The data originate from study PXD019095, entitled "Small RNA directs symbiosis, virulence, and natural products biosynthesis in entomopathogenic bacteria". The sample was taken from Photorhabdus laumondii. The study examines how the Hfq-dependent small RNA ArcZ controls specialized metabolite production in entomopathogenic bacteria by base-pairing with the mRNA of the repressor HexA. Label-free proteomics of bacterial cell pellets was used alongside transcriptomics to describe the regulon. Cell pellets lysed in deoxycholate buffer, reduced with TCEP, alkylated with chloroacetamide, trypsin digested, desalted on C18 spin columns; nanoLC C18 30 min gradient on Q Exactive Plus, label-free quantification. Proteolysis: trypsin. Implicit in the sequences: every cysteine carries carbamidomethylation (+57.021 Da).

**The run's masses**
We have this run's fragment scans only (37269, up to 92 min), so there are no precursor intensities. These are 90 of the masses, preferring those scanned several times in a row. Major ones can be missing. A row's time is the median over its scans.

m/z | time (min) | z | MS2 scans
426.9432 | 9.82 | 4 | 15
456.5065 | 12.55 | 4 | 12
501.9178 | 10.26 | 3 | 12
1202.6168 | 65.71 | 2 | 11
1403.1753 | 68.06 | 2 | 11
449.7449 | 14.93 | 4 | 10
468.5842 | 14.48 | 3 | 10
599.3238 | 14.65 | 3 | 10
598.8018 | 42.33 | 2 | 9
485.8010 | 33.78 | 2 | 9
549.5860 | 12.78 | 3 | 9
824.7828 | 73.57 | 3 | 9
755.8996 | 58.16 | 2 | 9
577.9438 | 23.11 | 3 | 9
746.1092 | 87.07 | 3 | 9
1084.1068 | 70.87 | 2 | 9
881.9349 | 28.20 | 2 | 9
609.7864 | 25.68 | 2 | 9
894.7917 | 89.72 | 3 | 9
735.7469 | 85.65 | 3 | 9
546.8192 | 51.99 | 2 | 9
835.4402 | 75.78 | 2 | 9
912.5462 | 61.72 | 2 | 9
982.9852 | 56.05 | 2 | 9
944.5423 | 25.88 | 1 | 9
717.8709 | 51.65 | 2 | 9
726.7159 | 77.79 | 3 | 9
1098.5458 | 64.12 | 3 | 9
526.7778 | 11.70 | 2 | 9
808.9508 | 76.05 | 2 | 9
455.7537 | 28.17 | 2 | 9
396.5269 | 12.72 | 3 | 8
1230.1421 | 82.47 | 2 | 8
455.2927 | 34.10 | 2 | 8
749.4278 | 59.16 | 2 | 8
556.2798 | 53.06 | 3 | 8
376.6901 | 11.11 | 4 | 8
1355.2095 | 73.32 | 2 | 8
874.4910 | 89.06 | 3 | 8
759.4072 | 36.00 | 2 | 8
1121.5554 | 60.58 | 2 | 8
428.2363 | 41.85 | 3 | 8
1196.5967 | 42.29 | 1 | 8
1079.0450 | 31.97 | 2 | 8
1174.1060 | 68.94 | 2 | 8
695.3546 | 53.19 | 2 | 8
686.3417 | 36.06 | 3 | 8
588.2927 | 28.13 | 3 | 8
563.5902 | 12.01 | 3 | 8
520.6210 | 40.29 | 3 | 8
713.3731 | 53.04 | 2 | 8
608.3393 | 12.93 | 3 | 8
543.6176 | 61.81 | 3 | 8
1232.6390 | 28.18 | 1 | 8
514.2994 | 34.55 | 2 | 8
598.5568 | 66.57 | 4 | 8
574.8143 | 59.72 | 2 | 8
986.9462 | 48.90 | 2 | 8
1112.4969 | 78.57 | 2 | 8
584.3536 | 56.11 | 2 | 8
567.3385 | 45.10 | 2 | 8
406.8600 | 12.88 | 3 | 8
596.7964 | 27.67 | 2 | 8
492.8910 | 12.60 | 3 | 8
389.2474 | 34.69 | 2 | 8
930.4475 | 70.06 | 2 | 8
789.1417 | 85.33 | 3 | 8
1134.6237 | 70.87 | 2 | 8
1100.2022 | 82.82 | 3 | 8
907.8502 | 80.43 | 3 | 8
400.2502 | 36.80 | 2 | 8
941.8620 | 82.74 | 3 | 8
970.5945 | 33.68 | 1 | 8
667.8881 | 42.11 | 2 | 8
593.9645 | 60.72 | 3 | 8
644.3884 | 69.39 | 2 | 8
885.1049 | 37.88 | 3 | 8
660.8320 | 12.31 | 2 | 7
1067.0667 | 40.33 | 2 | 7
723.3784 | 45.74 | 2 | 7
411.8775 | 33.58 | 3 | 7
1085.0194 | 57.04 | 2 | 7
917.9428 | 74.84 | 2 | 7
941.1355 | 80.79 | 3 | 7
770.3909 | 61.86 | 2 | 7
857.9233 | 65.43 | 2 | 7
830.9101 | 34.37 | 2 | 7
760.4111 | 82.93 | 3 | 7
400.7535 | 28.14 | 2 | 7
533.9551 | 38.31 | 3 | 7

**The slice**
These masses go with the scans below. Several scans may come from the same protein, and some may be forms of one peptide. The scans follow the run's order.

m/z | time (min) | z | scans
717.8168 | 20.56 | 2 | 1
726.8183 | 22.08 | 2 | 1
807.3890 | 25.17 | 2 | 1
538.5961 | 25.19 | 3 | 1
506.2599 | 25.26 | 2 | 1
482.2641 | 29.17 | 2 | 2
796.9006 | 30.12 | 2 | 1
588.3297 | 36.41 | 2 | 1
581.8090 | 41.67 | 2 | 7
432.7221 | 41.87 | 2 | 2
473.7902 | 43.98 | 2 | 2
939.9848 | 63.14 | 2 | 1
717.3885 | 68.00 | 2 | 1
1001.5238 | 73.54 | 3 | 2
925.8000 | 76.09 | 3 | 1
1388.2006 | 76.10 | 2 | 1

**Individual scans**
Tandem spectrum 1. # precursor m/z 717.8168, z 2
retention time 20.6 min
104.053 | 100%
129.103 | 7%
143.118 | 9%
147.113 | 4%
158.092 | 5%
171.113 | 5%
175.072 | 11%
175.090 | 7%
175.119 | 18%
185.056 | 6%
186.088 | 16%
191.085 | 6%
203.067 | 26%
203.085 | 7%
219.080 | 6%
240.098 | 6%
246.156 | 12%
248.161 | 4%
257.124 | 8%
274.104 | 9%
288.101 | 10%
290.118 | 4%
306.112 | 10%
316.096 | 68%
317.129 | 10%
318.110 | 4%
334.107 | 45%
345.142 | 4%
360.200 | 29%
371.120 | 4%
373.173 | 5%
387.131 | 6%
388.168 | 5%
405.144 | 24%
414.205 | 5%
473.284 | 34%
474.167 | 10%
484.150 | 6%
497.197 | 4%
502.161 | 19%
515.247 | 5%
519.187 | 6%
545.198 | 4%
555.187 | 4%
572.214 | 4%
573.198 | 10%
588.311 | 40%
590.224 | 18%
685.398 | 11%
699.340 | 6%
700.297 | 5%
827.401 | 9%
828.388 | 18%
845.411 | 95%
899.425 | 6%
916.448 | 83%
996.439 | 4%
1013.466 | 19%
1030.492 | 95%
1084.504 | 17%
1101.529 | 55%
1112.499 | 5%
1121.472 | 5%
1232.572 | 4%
Putative peptide: DSMANAQEDINAR
Est. probability: 0.99
Protein: Chaperone protein HscA (hscA, Q7N228)
What each peak is: y1 175.119; y2 246.156; y3 360.200; y4 473.284; y5 588.311; y7 845.411; y8 916.448; y9 1030.492; y10 1101.529; y11 1232.572; b2 203.067; b3 334.107; b4 405.144; b5 519.187; b6 590.224; y1-NH3 158.092; y6-H2O 699.340; y7-H2O 827.401; y7-NH3 828.388; y7-H2O^2 414.205; y8-NH3 899.425; y9-NH3 1013.466; y10-NH3 1084.504; b2-H2O 185.056; b3-H2O 316.096; b4-H2O 387.131; b5-NH3 502.161; b6-H2O 572.214; b6-NH3 573.198; a2 175.072; a3 306.112; internal-MA-CO 175.090; internal-AN 186.088; internal-SM-CO 191.085; internal-MA 203.085; internal-SM 219.080; internal-ANA 257.124; internal-SMA 290.118; internal-MAN 317.129; internal-MANA 388.168; imm M 104.053

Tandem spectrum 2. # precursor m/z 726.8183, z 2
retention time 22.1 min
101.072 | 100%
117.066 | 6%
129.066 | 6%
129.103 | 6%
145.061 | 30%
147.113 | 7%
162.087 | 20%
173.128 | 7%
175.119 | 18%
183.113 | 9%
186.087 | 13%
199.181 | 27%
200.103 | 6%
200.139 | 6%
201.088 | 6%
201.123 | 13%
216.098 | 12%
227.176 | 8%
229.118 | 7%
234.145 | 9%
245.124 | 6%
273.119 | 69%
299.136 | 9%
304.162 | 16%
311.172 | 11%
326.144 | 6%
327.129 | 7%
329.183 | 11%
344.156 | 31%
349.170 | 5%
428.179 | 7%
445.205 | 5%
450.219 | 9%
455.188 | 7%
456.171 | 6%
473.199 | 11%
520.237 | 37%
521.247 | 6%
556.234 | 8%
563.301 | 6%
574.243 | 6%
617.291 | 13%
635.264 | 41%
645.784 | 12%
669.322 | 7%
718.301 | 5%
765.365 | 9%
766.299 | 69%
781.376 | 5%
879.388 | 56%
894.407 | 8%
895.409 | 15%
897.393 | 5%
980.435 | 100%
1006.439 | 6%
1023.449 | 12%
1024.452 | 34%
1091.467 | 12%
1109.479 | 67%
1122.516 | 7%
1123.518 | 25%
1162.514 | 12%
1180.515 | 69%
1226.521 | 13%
Putative peptide: SGQAETLMDSEER
Est. probability: 0.99
Protein: Chaperone protein HscA (hscA, Q7N228)
What each peak is: y1 175.119; y2 304.162; y4 520.237; y5 635.264; y6 766.299; y7 879.388; y8 980.435; y9 1109.479; y10 1180.515; b2 145.061; b3 273.119; b4 344.156; b5 473.199; b6 574.243; y9-H2O 1091.467; y10-H2O 1162.514; y11-H2O^2 645.784; b4-H2O 326.144; b4-NH3 327.129; b5-H2O 455.188; b5-NH3 456.171; b6-H2O 556.234; b7-H2O 669.322; a2 117.066; a3 245.124; a5 445.205; precursor-NH3^2 718.301; internal-GQ 186.087; internal-QA 200.103; internal-AE 201.088; imm Q 101.072; y4 13C 521.247

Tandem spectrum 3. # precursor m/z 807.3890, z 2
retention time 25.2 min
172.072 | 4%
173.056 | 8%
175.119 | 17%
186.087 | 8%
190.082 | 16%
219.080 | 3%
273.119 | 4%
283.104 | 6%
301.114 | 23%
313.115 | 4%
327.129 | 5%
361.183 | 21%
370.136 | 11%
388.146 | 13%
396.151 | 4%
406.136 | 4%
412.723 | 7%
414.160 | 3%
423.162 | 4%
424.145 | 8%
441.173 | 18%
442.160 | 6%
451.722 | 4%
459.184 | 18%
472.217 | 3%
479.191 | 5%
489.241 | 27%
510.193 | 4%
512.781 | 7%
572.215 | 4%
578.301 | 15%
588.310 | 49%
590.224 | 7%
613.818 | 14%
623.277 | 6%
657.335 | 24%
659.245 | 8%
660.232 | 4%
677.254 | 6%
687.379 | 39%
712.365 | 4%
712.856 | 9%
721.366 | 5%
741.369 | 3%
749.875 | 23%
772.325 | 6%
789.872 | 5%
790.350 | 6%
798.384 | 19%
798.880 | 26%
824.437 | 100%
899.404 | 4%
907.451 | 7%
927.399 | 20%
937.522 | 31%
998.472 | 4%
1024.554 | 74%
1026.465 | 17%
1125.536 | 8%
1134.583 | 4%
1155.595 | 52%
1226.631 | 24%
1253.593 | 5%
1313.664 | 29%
Putative peptide: DGQSAMSIHVVQGER
Est. probability: 0.99
Protein: Chaperone protein HscA (hscA, Q7N228)
What each peak is: y1 175.119; y3 361.183; y4 489.241; y5 588.310; y6 687.379; y7 824.437; y7^2 412.723; y8 937.522; y9 1024.554; y9^2 512.781; y10 1155.595; y10^2 578.301; y11 1226.631; y11^2 613.818; y12 1313.664; y12^2 657.335; y13^2 721.366; y14^2 749.875; b2 173.056; b3 301.114; b4 388.146; b5 459.184; b6 590.224; b7 677.254; b9 927.399; b10 1026.465; b11 1125.536; b12 1253.593; y4-NH3 472.217; y13-H2O^2 712.365; y13-NH3^2 712.856; y14-NH3^2 741.369; b3-H2O 283.104; b4-H2O 370.136; b5-H2O 441.173; b5-NH3 442.160; b6-H2O 572.215; b7-H2O 659.245; b7-NH3 660.232; b8-H2O 772.325; a3 273.119; a9 899.404; a10 998.472; precursor-H2O^2 798.384; precursor-NH3^2 798.880; internal-GQ 186.087; internal-MS 219.080

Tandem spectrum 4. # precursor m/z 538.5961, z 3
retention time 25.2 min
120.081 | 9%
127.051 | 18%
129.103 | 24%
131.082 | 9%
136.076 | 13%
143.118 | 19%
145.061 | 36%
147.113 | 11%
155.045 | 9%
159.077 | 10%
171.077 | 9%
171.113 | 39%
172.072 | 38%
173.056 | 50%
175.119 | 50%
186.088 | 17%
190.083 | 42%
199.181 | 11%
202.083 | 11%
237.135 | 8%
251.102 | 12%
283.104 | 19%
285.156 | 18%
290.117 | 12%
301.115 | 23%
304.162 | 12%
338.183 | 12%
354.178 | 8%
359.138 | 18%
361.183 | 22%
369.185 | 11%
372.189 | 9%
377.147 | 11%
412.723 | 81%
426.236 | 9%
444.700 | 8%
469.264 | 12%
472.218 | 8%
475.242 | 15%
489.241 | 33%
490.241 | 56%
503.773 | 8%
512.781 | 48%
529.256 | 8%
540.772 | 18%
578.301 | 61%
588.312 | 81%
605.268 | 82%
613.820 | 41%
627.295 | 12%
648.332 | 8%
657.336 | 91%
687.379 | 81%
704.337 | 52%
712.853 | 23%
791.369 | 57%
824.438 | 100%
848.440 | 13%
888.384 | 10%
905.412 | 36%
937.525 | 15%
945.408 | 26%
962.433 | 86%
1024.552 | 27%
Same neutral mass as scan 3, at another charge and at about the same time. Recurring here: scan 3's y7, y7^2, y8, y9, y9^2, y10^2, y11^2 and y12^2.
Putative peptide: DGQSAMSIHVVQGER
Est. probability: 0.99
Protein: Chaperone protein HscA (hscA, Q7N228)
What each peak is: y1 175.119; y2 304.162; y3 361.183; y4 489.241; y5 588.312; y6 687.379; y7 824.438; y7^2 412.723; y8 937.525; y8^2 469.264; y9 1024.552; y9^2 512.781; y10^2 578.301; y11^2 613.820; y12^2 657.336; b2 173.056; b3 301.115; b12^2 627.295; y4-NH3 472.218; y9-H2O^2 503.773; y12-H2O^2 648.332; y13-NH3^2 712.853; b2-H2O 155.045; b3-H2O 283.104; a2 145.061; internal-SA-CO 131.082; internal-SA 159.077; internal-GQ 186.088; internal-HV 237.135; internal-SAM 290.117; internal-SIH 338.183; internal-SAMS 377.147
Probably co-isolated: LGNSVDWER (2+, m/z 538.26): b2 171.113; b3 285.156; b4 372.189; y3 490.241; y4 605.268; y5 704.337; y6 791.369; y7 905.412; y8 962.433

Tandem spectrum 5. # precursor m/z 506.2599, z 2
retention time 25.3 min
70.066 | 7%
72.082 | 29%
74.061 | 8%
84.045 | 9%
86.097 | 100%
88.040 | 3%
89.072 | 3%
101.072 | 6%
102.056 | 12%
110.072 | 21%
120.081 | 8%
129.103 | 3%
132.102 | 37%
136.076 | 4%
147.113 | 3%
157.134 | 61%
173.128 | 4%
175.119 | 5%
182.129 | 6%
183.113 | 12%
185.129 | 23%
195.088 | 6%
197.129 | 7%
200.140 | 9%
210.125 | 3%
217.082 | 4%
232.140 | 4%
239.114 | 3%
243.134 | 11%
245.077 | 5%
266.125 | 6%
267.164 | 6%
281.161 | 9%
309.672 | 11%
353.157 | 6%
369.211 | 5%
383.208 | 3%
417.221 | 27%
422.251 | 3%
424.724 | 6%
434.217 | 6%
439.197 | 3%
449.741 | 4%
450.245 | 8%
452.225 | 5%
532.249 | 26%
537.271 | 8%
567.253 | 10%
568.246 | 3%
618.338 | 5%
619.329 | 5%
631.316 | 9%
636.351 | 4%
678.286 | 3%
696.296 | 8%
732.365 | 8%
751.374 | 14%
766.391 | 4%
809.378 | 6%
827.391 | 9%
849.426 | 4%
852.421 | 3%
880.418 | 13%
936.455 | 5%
Putative peptide: ALAGHSVDEI
Est. probability: 0.99
Protein: Chaperone protein HscA (hscA, Q7N228)
What each peak is: y1 132.102; y8 827.391; b2 185.129; b5 450.245; b7 636.351; b8 751.374; b9 880.418; y2-H2O 243.134; y8-H2O 809.378; b7-H2O 618.338; b7-H2O^2 309.672; a2 157.134; a5 422.251; a9 852.421; internal-GH 195.088; internal-DE-CO 217.082; internal-DE 245.077; internal-AGH 266.125; internal-AGHS 353.157; internal-HSVD 439.197; imm V 72.082; imm E-H2O 84.045; imm L/I 86.097; imm D 88.040; imm E 102.056; imm H 110.072
Probably co-isolated: QVLTHGFTVDGQGR (3+, m/z 505.60): y1 175.119; y2 232.140; y4 417.221; y5 532.249; y6 631.316; y7 732.365; y9 936.455

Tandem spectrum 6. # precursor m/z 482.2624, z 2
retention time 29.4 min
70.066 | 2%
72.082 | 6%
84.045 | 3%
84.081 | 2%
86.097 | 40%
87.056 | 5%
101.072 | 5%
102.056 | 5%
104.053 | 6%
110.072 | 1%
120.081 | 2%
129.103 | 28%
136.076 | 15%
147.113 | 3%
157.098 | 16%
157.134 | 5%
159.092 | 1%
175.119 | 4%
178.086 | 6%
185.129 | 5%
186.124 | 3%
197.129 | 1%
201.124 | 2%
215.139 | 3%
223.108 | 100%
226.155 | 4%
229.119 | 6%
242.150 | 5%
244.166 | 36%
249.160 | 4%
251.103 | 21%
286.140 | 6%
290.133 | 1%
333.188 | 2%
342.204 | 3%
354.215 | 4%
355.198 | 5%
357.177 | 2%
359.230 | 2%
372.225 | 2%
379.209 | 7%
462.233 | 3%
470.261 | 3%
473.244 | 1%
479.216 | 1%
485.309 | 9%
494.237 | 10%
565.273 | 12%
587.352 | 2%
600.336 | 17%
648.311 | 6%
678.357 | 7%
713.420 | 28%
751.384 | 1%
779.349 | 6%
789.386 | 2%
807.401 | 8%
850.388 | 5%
Putative peptide: SYLDIQPK
Est. probability: 0.99
Protein: Gamma carbonic anhydrase family protein (GPY51_21090, A0A6L9JWC9)
What each peak is: y1 147.113; y2 244.166; y3 372.225; y4 485.309; y5 600.336; y6 713.420; b2 251.103; b4 479.216; y1-H2O 129.103; y2-H2O 226.155; y3-H2O 354.215; y3-NH3 355.198; a2 223.108; internal-LD-CO 201.124; internal-LD 229.119; internal-IQ 242.150; internal-LDI 342.204; internal-DIQ 357.177; internal-LDIQ 470.261; imm P 70.066; imm Q-NH3 84.045; imm K-NH3 84.081; imm L/I 86.097; imm Q 101.072; imm Y 136.076

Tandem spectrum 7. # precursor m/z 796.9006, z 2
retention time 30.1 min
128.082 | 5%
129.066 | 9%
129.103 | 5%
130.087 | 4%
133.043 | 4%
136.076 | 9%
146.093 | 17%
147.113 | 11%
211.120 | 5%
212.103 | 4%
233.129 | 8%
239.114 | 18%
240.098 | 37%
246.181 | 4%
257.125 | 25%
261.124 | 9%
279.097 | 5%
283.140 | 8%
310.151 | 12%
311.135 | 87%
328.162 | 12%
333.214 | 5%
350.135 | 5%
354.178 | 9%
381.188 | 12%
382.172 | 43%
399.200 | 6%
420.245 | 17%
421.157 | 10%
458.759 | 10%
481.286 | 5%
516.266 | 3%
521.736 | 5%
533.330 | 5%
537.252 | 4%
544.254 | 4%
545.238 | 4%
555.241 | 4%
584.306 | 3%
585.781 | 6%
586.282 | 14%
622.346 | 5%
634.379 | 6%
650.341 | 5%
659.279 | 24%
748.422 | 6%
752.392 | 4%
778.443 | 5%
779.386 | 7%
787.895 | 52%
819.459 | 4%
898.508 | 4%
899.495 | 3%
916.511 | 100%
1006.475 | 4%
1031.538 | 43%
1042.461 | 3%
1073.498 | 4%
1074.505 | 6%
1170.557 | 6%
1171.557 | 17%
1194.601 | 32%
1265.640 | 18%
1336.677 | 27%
Putative peptide: QQAAYDPANTISSVK
Est. probability: 0.99
Protein: Chaperone protein HscA (hscA, Q7N228)
What each peak is: y1 147.113; y2 246.181; y3 333.214; y4 420.245; y5 533.330; y6 634.379; y7 748.422; y8 819.459; y9 916.511; y9^2 458.759; y10 1031.538; y11 1194.601; y12 1265.640; y13 1336.677; b2 257.125; b3 328.162; b4 399.200; y1-H2O 129.103; y1-NH3 130.087; y9-H2O 898.508; b2-H2O 239.114; b2-NH3 240.098; b3-H2O 310.151; b3-NH3 311.135; b4-H2O 381.188; b4-NH3 382.172; b5-H2O 544.254; b5-NH3 545.238; b6-H2O 659.279; b10-H2O 1042.461; precursor-H2O^2 787.895; internal-YD 279.097; internal-PAN 283.140; internal-AYD 350.135; internal-PANTIS 584.306; imm Y 136.076

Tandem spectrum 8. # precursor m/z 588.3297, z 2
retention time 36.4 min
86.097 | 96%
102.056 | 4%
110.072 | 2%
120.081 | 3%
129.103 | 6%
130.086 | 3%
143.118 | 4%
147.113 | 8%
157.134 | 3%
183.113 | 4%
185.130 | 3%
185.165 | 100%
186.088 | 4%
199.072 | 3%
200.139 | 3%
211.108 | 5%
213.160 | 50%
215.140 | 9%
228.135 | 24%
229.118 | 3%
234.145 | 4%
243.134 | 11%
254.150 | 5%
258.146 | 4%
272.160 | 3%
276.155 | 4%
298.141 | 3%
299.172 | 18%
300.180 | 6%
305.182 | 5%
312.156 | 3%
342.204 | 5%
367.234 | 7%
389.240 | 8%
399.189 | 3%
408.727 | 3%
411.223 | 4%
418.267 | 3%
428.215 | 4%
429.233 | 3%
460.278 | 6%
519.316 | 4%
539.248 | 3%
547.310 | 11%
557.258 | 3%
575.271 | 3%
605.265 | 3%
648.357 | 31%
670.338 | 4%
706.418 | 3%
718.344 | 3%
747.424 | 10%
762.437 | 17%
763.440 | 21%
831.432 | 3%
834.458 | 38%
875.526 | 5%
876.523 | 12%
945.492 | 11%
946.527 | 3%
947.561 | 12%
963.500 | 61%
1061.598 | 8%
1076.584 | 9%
Putative peptide: VLESVTSALEK
Est. probability: 0.99
Protein: Chaperone protein HscA (hscA, Q7N228)
What each peak is: y1 147.113; y2 276.155; y3 389.240; y4 460.278; y5 547.310; y6 648.357; y7 747.424; y8 834.458; y9 963.500; y10 1076.584; b2 213.160; b3 342.204; b4 429.233; y1-H2O 129.103; y1-NH3 130.086; y2-H2O 258.146; y8-H2O^2 408.727; y9-H2O 945.492; b4-H2O 411.223; a2 185.165; internal-AL-CO 157.134; internal-AL 185.130; internal-LE-CO 215.140; internal-LE 243.134; internal-SAL-H2O 254.150; internal-SAL 272.160; imm L/I 86.097; imm E 102.056
Probably co-isolated: INALGSVTIASK (2+, m/z 587.35): b2 228.135; y2 234.145; b3 299.172; y3 305.182; y4 418.267; y5 519.316; y8 762.437; y9 875.526

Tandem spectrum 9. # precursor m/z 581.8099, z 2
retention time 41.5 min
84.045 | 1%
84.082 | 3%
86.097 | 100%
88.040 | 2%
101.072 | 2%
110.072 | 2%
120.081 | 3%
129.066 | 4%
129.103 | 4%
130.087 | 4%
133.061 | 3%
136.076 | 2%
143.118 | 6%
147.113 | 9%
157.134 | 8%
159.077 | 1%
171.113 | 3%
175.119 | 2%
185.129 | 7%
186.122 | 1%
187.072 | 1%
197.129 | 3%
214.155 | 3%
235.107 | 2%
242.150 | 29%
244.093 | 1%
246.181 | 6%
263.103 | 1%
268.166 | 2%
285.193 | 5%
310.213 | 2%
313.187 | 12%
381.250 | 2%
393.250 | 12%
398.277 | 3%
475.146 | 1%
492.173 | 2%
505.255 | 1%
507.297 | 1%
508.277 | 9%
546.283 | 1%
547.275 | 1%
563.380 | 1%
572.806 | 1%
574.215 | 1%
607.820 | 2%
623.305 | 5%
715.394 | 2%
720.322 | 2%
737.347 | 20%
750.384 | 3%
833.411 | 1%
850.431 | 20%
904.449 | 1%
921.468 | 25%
Putative peptide: QLLDM[Oxidation]ATQVK
Est. probability: 0.60
Could also be: anything else, probability 0.40
Protein: Chaperone protein HscA (hscA, Q7N228), if the peptide is right
What each peak is: y1 147.113; y2 246.181; y8 921.468; b2 242.150; y1-H2O 129.103; y1-NH3 130.087; y8-NH3 904.449; a1 101.072; a2 214.155; precursor-H2O^2 572.806; imm Q-NH3 84.045; imm K-NH3 84.082; imm L/I 86.097; imm D 88.040

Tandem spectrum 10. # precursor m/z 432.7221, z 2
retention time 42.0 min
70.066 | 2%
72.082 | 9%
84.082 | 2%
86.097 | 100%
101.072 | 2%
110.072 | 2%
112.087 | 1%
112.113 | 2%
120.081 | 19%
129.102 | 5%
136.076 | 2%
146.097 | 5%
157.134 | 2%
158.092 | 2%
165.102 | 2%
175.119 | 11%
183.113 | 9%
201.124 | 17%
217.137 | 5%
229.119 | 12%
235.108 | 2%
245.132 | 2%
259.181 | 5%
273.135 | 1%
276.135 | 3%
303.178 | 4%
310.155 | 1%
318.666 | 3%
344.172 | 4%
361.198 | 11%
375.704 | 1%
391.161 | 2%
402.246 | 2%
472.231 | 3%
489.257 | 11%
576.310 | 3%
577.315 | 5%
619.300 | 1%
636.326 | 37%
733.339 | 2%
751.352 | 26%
Putative peptide: RMDSSIR
Est. probability: 0.55
Could also be: anything else, probability 0.45
Protein: Chaperone protein HscA (hscA, Q7N228), if the peptide is right
What each peak is: y1 175.119; y5 577.315; y1-NH3 158.092; imm L/I 86.097; imm R-NH3 112.087

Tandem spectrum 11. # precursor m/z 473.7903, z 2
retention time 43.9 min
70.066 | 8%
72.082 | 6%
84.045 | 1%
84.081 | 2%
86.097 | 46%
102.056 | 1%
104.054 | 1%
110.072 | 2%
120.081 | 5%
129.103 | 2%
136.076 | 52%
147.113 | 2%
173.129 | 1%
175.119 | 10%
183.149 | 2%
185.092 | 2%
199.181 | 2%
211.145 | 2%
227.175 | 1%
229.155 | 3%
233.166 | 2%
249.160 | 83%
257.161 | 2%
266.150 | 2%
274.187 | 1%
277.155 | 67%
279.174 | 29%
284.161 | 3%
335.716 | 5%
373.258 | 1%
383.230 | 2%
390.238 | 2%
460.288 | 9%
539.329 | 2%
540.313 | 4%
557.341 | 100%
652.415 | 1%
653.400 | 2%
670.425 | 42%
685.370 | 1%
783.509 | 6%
Putative peptide: YLLPSVVR
Est. probability: 0.99
Protein: Chaperone protein HscA (hscA, Q7N228)
What each peak is: y1 175.119; y2 274.187; y3 373.258; y4 460.288; y5 557.341; y5^2 279.174; y6 670.425; y6^2 335.716; y7 783.509; b2 277.155; b3 390.238; y2-NH3 257.161; y5-H2O 539.329; y5-NH3 540.313; y6-H2O 652.415; y6-NH3 653.400; a2 249.160; internal-LP-CO 183.149; internal-PS 185.092; internal-LL-CO 199.181; internal-LP 211.145; internal-LL 227.175; internal-PSV-H2O 266.150; internal-PSV 284.161; internal-PSVV 383.230; imm P 70.066; imm V 72.082; imm L/I 86.097; imm Y 136.076

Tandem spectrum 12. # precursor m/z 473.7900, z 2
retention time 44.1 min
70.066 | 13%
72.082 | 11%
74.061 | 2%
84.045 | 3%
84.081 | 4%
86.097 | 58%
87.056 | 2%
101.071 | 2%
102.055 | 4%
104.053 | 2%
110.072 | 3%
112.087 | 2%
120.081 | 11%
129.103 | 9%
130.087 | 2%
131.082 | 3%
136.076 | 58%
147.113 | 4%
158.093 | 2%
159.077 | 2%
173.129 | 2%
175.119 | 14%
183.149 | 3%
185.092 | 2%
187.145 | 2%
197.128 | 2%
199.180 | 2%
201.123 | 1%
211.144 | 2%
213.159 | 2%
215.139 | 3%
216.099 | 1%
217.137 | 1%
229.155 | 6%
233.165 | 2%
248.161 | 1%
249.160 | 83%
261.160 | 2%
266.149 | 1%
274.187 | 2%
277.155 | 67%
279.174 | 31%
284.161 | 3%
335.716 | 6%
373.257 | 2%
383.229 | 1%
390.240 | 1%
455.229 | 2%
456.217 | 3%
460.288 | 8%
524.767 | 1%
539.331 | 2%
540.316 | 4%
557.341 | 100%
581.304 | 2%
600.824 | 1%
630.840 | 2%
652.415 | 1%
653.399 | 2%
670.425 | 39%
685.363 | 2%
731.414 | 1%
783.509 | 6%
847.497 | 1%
The same precursor as scan 11 and at about the same time. The peaks in common include that scan's y2, y3, y4, y5, y5^2, y6, y6^2 and y7.
Putative peptide: YLLPSVVR
Est. probability: 0.99
Protein: Chaperone protein HscA (hscA, Q7N228)
What each peak is: y1 175.119; y2 274.187; y3 373.257; y4 460.288; y5 557.341; y5^2 279.174; y6 670.425; y6^2 335.716; y7 783.509; b2 277.155; b3 390.240; y1-NH3 158.093; y5-H2O 539.331; y5-NH3 540.316; y6-H2O 652.415; y6-NH3 653.399; a2 249.160; internal-LP-CO 183.149; internal-PS 185.092; internal-LP 211.144; internal-PSV-H2O 266.149; internal-PSV 284.161; internal-PSVV 383.229; imm P 70.066; imm V 72.082; imm L/I 86.097; imm R-NH3 112.087; imm Y 136.076

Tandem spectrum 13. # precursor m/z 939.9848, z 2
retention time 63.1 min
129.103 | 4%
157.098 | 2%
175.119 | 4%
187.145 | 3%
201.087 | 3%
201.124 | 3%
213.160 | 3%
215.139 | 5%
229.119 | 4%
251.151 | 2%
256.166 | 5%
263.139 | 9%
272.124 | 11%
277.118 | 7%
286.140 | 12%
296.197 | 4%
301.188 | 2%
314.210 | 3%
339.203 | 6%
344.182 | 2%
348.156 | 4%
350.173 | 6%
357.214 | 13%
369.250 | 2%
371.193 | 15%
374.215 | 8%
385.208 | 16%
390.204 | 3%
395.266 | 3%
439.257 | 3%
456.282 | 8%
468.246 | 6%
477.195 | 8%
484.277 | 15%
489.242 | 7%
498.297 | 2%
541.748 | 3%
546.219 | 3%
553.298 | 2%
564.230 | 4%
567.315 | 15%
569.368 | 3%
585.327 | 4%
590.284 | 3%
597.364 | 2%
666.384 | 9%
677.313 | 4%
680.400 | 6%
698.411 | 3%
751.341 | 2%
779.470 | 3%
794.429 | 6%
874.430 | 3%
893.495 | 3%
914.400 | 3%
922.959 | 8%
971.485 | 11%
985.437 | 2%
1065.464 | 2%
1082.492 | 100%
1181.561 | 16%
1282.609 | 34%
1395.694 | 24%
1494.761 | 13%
Putative peptide: LDGVVITVPAYFDDAQR
Est. probability: 0.99
Protein: Chaperone protein HscA (hscA, Q7N228)
What each peak is: y1 175.119; y3 374.215; y4 489.242; y6 751.341; y7 914.400; y8 985.437; y9 1082.492; y9^2 541.748; y10 1181.561; y11 1282.609; y12 1395.694; y13 1494.761; b2 229.119; b3 286.140; b4 385.208; b5 484.277; b6 597.364; b7 698.411; y9-NH3 1065.464; y16-H2O^2 874.430; b7-H2O 680.400; b8-H2O 779.470; a2 201.124; a4 357.214; a5 456.282; a6 569.368; internal-GV-CO 129.103; internal-GV 157.098; internal-IT-CO 187.145; internal-VI 213.160; internal-IT 215.139; internal-GVV 256.166; internal-DGV 272.124; internal-VIT-H2O 296.197; internal-VIT 314.210; internal-GVVI 369.250; internal-DGVV 371.193

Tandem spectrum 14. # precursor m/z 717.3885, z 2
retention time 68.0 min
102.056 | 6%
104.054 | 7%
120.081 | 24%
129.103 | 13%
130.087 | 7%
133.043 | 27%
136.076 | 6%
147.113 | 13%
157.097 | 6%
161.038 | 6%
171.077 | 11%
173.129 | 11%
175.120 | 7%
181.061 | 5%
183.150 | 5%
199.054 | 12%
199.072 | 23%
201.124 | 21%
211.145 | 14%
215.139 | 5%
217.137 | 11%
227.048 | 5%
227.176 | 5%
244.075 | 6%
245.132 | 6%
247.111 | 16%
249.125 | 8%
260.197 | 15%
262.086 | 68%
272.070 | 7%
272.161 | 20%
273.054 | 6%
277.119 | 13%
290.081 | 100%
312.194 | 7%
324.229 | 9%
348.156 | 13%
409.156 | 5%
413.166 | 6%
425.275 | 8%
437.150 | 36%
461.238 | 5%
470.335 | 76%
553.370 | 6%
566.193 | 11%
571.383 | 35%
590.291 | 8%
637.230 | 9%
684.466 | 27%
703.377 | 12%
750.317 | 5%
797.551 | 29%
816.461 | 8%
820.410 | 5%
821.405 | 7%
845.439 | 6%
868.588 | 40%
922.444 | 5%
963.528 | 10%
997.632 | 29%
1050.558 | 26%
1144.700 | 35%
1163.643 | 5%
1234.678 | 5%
Putative peptide: CEFEALITPLIK
Est. probability: 0.99
Protein: Chaperone protein HscA (hscA, Q7N228)
What each peak is: y1 147.113; y2 260.197; y4 470.335; y5 571.383; y6 684.466; y7 797.551; y8 868.588; y9 997.632; y10 1144.700; b2 290.081; b3 437.150; b4 566.193; b5 637.230; b6 750.317; y1-H2O 129.103; y1-NH3 130.087; y5-H2O 553.370; b2-H2O 272.070; a1 133.043; a2 262.086; a3 409.156; internal-PL-CO 183.150; internal-PL 211.145; internal-IT 215.139; internal-LI 227.176; internal-EF-CO 249.125; internal-EF 277.119; internal-ITP 312.194; internal-PLI 324.229; internal-FEA 348.156; internal-LITP 425.275; internal-FEAL 461.238; imm E 102.056; imm F 120.081

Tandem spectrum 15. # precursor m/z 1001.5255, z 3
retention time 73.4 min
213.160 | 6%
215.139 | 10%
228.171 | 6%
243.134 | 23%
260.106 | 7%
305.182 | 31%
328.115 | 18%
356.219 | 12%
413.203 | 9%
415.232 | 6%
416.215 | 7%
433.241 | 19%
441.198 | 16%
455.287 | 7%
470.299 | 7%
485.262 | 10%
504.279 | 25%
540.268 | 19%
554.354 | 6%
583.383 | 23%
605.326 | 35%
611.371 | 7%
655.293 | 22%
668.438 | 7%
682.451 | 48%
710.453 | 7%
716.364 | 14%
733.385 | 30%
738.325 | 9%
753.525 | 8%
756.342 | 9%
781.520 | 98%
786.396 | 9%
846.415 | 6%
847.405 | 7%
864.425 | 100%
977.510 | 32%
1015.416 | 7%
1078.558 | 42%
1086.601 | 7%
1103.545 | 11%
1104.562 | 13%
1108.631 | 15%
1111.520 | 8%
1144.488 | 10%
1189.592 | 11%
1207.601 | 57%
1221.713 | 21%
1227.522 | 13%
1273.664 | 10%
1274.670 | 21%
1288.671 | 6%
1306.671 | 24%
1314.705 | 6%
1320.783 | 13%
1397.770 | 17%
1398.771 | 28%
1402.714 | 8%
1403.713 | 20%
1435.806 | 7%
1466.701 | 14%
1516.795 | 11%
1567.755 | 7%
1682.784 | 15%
Putative peptide: VKIEIVVPDDIVDTCVETIMQTAQTGK
Est. probability: 0.90
Protein: Nitrogen regulatory protein P-II (glnB, A0A6L9JPJ3)
What each peak is: y3 305.182; y4 433.241; y5 504.279; y6 605.326; y7 733.385; y8 864.425; y9 977.510; y10 1078.558; y11 1207.601; y12 1306.671; y13 1466.701; y14 1567.755; y15 1682.784; y20^2 1111.520; b2 228.171; b4 470.299; b5 583.383; b6 682.451; b7 781.520; b10 1108.631; b11 1221.713; b12 1320.783; b13 1435.806; y4-H2O 415.232; y4-NH3 416.215; y7-NH3 716.364; y8-H2O 846.415; y8-NH3 847.405; y11-H2O 1189.592; y12-H2O 1288.671; a7 753.525; internal-IV 213.160; internal-TI 215.139; internal-CV 260.106; internal-PDD 328.115; internal-PDDI 441.198; internal-IEIV 455.287; internal-PDDIV 540.268; internal-PDDIVD 655.293
Probably co-isolated: ELLEIEGLDEETIEVLR (2+, m/z 1000.53): b2 243.134; b3 356.219; b4 485.262; y11 1273.664; y12 1402.714

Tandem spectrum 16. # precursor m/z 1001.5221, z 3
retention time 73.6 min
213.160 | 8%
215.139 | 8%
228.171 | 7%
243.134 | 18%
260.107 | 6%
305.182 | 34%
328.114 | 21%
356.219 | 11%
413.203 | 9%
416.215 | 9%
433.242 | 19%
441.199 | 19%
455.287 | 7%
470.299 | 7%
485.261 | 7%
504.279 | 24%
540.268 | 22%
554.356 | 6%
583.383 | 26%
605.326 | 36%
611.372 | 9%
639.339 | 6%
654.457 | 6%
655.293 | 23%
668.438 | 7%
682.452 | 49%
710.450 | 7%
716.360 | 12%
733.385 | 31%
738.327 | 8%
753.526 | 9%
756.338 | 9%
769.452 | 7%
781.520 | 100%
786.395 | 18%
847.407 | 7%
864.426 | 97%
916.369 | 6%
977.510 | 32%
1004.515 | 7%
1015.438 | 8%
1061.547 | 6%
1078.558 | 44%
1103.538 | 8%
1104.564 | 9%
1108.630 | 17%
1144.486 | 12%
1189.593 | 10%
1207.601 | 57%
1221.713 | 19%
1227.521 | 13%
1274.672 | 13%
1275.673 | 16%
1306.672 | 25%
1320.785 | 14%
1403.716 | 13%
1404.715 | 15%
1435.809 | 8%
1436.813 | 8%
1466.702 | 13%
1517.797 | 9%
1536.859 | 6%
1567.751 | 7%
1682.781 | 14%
Same precursor as scan 15 and at about the same time. Shared peaks include scan 15's y8, y9, y10, y11, y12, y13, y14 and y15.
Putative peptide: VKIEIVVPDDIVDTCVETIMQTAQTGK
Est. probability: 0.99
Protein: Nitrogen regulatory protein P-II (glnB, A0A6L9JPJ3)
What each peak is: y3 305.182; y4 433.242; y5 504.279; y6 605.326; y7 733.385; y8 864.426; y9 977.510; y10 1078.558; y11 1207.601; y12 1306.672; y13 1466.702; y14 1567.751; y15 1682.781; b2 228.171; b4 470.299; b5 583.383; b6 682.452; b7 781.520; b10 1108.630; b11 1221.713; b12 1320.785; b13 1435.809; b14 1536.859; y4-NH3 416.215; y7-NH3 716.360; y8-NH3 847.407; y11-H2O 1189.593; b18-H2O^2 1004.515; a6 654.457; a7 753.526; internal-IV 213.160; internal-TI 215.139; internal-IE 243.134; internal-CV 260.107; internal-PDD 328.114; internal-IEI 356.219; internal-PDDI 441.199; internal-IEIV 455.287; internal-PDDIV 540.268; internal-PDDIVD 655.293; b13 13C 1436.813

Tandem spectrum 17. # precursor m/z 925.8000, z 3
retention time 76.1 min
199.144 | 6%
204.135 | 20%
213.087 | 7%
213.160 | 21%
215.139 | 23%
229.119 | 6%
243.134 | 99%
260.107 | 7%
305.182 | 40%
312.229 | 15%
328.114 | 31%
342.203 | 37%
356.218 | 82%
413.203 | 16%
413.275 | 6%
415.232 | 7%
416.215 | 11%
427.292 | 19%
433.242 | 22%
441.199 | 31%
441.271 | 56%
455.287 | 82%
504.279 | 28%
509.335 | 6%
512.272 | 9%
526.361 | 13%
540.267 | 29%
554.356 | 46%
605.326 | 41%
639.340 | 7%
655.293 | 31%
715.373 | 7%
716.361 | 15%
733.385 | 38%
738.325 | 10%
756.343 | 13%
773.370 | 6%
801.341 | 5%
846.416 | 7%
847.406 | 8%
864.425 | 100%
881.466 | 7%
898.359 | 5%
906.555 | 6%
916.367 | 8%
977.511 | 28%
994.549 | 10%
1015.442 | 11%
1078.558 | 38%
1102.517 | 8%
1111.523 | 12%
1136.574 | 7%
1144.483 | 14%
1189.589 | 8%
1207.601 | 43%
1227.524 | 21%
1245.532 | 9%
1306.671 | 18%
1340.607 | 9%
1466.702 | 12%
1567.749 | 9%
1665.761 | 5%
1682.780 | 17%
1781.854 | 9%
Relative to scan 16, this peptide measures about 227.17 Da lighter. Shared peaks include scan 16's y8, y9, y10, y11, y12, y13, y14 and y15. Moved by the same mass: that scan's b4 to 243.134 (b2 here), b5 to 356.218 (b3 here), b6 to 455.287 (b4 here), b7 to 554.356 (b5 here), b10 to 881.466 (b8 here).
Putative peptide: IEIVVPDDIVDTCVETIMQTAQTGK
Est. probability: 0.99
Protein: Nitrogen regulatory protein P-II (glnB, A0A6L9JPJ3)
What each peak is: y2 204.135; y3 305.182; y4 433.242; y5 504.279; y6 605.326; y7 733.385; y8 864.425; y9 977.511; y10 1078.558; y11 1207.601; y12 1306.671; y13 1466.702; y14 1567.749; y15 1682.780; y16 1781.854; y20^2 1111.523; b2 243.134; b3 356.218; b4 455.287; b5 554.356; b8 881.466; b9 994.549; y4-H2O 415.232; y4-NH3 416.215; y7-H2O 715.373; y7-NH3 716.361; y8-H2O 846.416; y8-NH3 847.406; y11-H2O 1189.589; y15-NH3 1665.761; y20-H2O^2 1102.517; a2 215.139; a4 427.292; a5 526.361; internal-VV 199.144; internal-PD 213.087; internal-IV 213.160; internal-DI 229.119; internal-CV 260.107; internal-IVV 312.229; internal-PDD 328.114; internal-EIV 342.203; internal-PDDI 441.199; internal-EIVV 441.271; internal-PDDIV 540.267; internal-PDDIVD 655.293

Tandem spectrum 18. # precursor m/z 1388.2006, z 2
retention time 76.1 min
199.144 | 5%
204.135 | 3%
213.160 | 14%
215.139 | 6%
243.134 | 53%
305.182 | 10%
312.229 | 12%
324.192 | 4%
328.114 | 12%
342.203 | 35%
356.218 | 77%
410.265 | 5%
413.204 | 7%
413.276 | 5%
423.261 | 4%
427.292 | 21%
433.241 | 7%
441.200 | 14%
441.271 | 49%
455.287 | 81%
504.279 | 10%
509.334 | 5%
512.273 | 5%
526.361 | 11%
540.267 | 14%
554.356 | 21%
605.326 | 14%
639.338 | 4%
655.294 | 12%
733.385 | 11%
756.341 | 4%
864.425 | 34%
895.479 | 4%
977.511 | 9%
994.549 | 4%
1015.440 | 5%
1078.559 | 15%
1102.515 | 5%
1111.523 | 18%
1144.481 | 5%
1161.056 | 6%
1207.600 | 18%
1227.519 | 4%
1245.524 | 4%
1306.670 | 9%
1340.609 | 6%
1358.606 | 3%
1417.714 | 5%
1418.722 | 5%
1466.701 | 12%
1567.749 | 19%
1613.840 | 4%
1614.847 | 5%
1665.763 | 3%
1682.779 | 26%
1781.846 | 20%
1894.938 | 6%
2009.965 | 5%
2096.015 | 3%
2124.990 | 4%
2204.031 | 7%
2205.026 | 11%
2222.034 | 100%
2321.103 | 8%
Same neutral mass as scan 17, at another charge and at about the same time. The peaks in common include scan 17's y10, y11, y12, y13, y14, y15, y16 and y20^2.
Putative peptide: IEIVVPDDIVDTCVETIMQTAQTGK
Est. probability: 0.99
Protein: Nitrogen regulatory protein P-II (glnB, A0A6L9JPJ3)
What each peak is: y2 204.135; y3 305.182; y4 433.241; y5 504.279; y6 605.326; y7 733.385; y8 864.425; y9 977.511; y10 1078.559; y11 1207.600; y12 1306.670; y13 1466.701; y14 1567.749; y15 1682.779; y16 1781.846; y17 1894.938; y18 2009.965; y19 2124.990; y20 2222.034; y20^2 1111.523; y21 2321.103; y21^2 1161.056; b2 243.134; b3 356.218; b4 455.287; b5 554.356; b9 994.549; y15-NH3 1665.763; y20-H2O 2204.031; y20-NH3 2205.026; y20-H2O^2 1102.515; a2 215.139; a4 427.292; a5 526.361; internal-VV 199.144; internal-IV 213.160; internal-IVV 312.229; internal-EIV-H2O 324.192; internal-PDD 328.114; internal-EIV 342.203; internal-PDDI 441.200; internal-EIVV 441.271; internal-PDDIV 540.267; internal-PDDIVD 655.294

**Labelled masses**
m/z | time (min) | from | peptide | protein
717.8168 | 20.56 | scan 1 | DSMANAQEDINAR | hscA
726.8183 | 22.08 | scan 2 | SGQAETLMDSEER | hscA
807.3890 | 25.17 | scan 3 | DGQSAMSIHVVQGER | hscA
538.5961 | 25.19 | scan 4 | DGQSAMSIHVVQGER | hscA
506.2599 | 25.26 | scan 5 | ALAGHSVDEI | hscA
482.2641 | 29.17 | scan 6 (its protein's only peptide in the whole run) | SYLDIQPK | Gamma carbonic anhydrase family protein (A0A6L9JWC9) (rests on one peptide)
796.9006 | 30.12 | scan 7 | QQAAYDPANTISSVK | hscA
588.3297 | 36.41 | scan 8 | VLESVTSALEK | hscA
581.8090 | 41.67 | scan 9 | QLLDM[Oxidation]ATQVK (uncertain) | hscA, if the peptide is right
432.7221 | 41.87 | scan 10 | RMDSSIR (uncertain) | hscA, if the peptide is right
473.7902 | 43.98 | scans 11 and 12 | YLLPSVVR | hscA
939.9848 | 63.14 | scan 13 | LDGVVITVPAYFDDAQR | hscA
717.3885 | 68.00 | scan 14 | CEFEALITPLIK | hscA
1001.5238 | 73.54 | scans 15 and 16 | VKIEIVVPDDIVDTCVETIMQTAQTGK | glnB
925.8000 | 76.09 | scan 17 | IEIVVPDDIVDTCVETIMQTAQTGK | glnB
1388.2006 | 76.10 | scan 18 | IEIVVPDDIVDTCVETIMQTAQTGK | glnB

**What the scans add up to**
- Scans 1, 2, 3, 4, 5, 7, 8, 11, 12, 13 and 14: 9 peptides of Chaperone protein HscA (hscA, Q7N228). These scans cover residues 38-58, 72-86, 149-165, 298-309, 428-442, 515-527, 539-549 and 607-616 of its 616 residues. Scans 9 and 10 may belong here too.
- Scans 15, 16, 17 and 18: 2 peptides of Nitrogen regulatory protein P-II (glnB, A0A6L9JPJ3). These scans cover residues 59-85 of its 112 residues.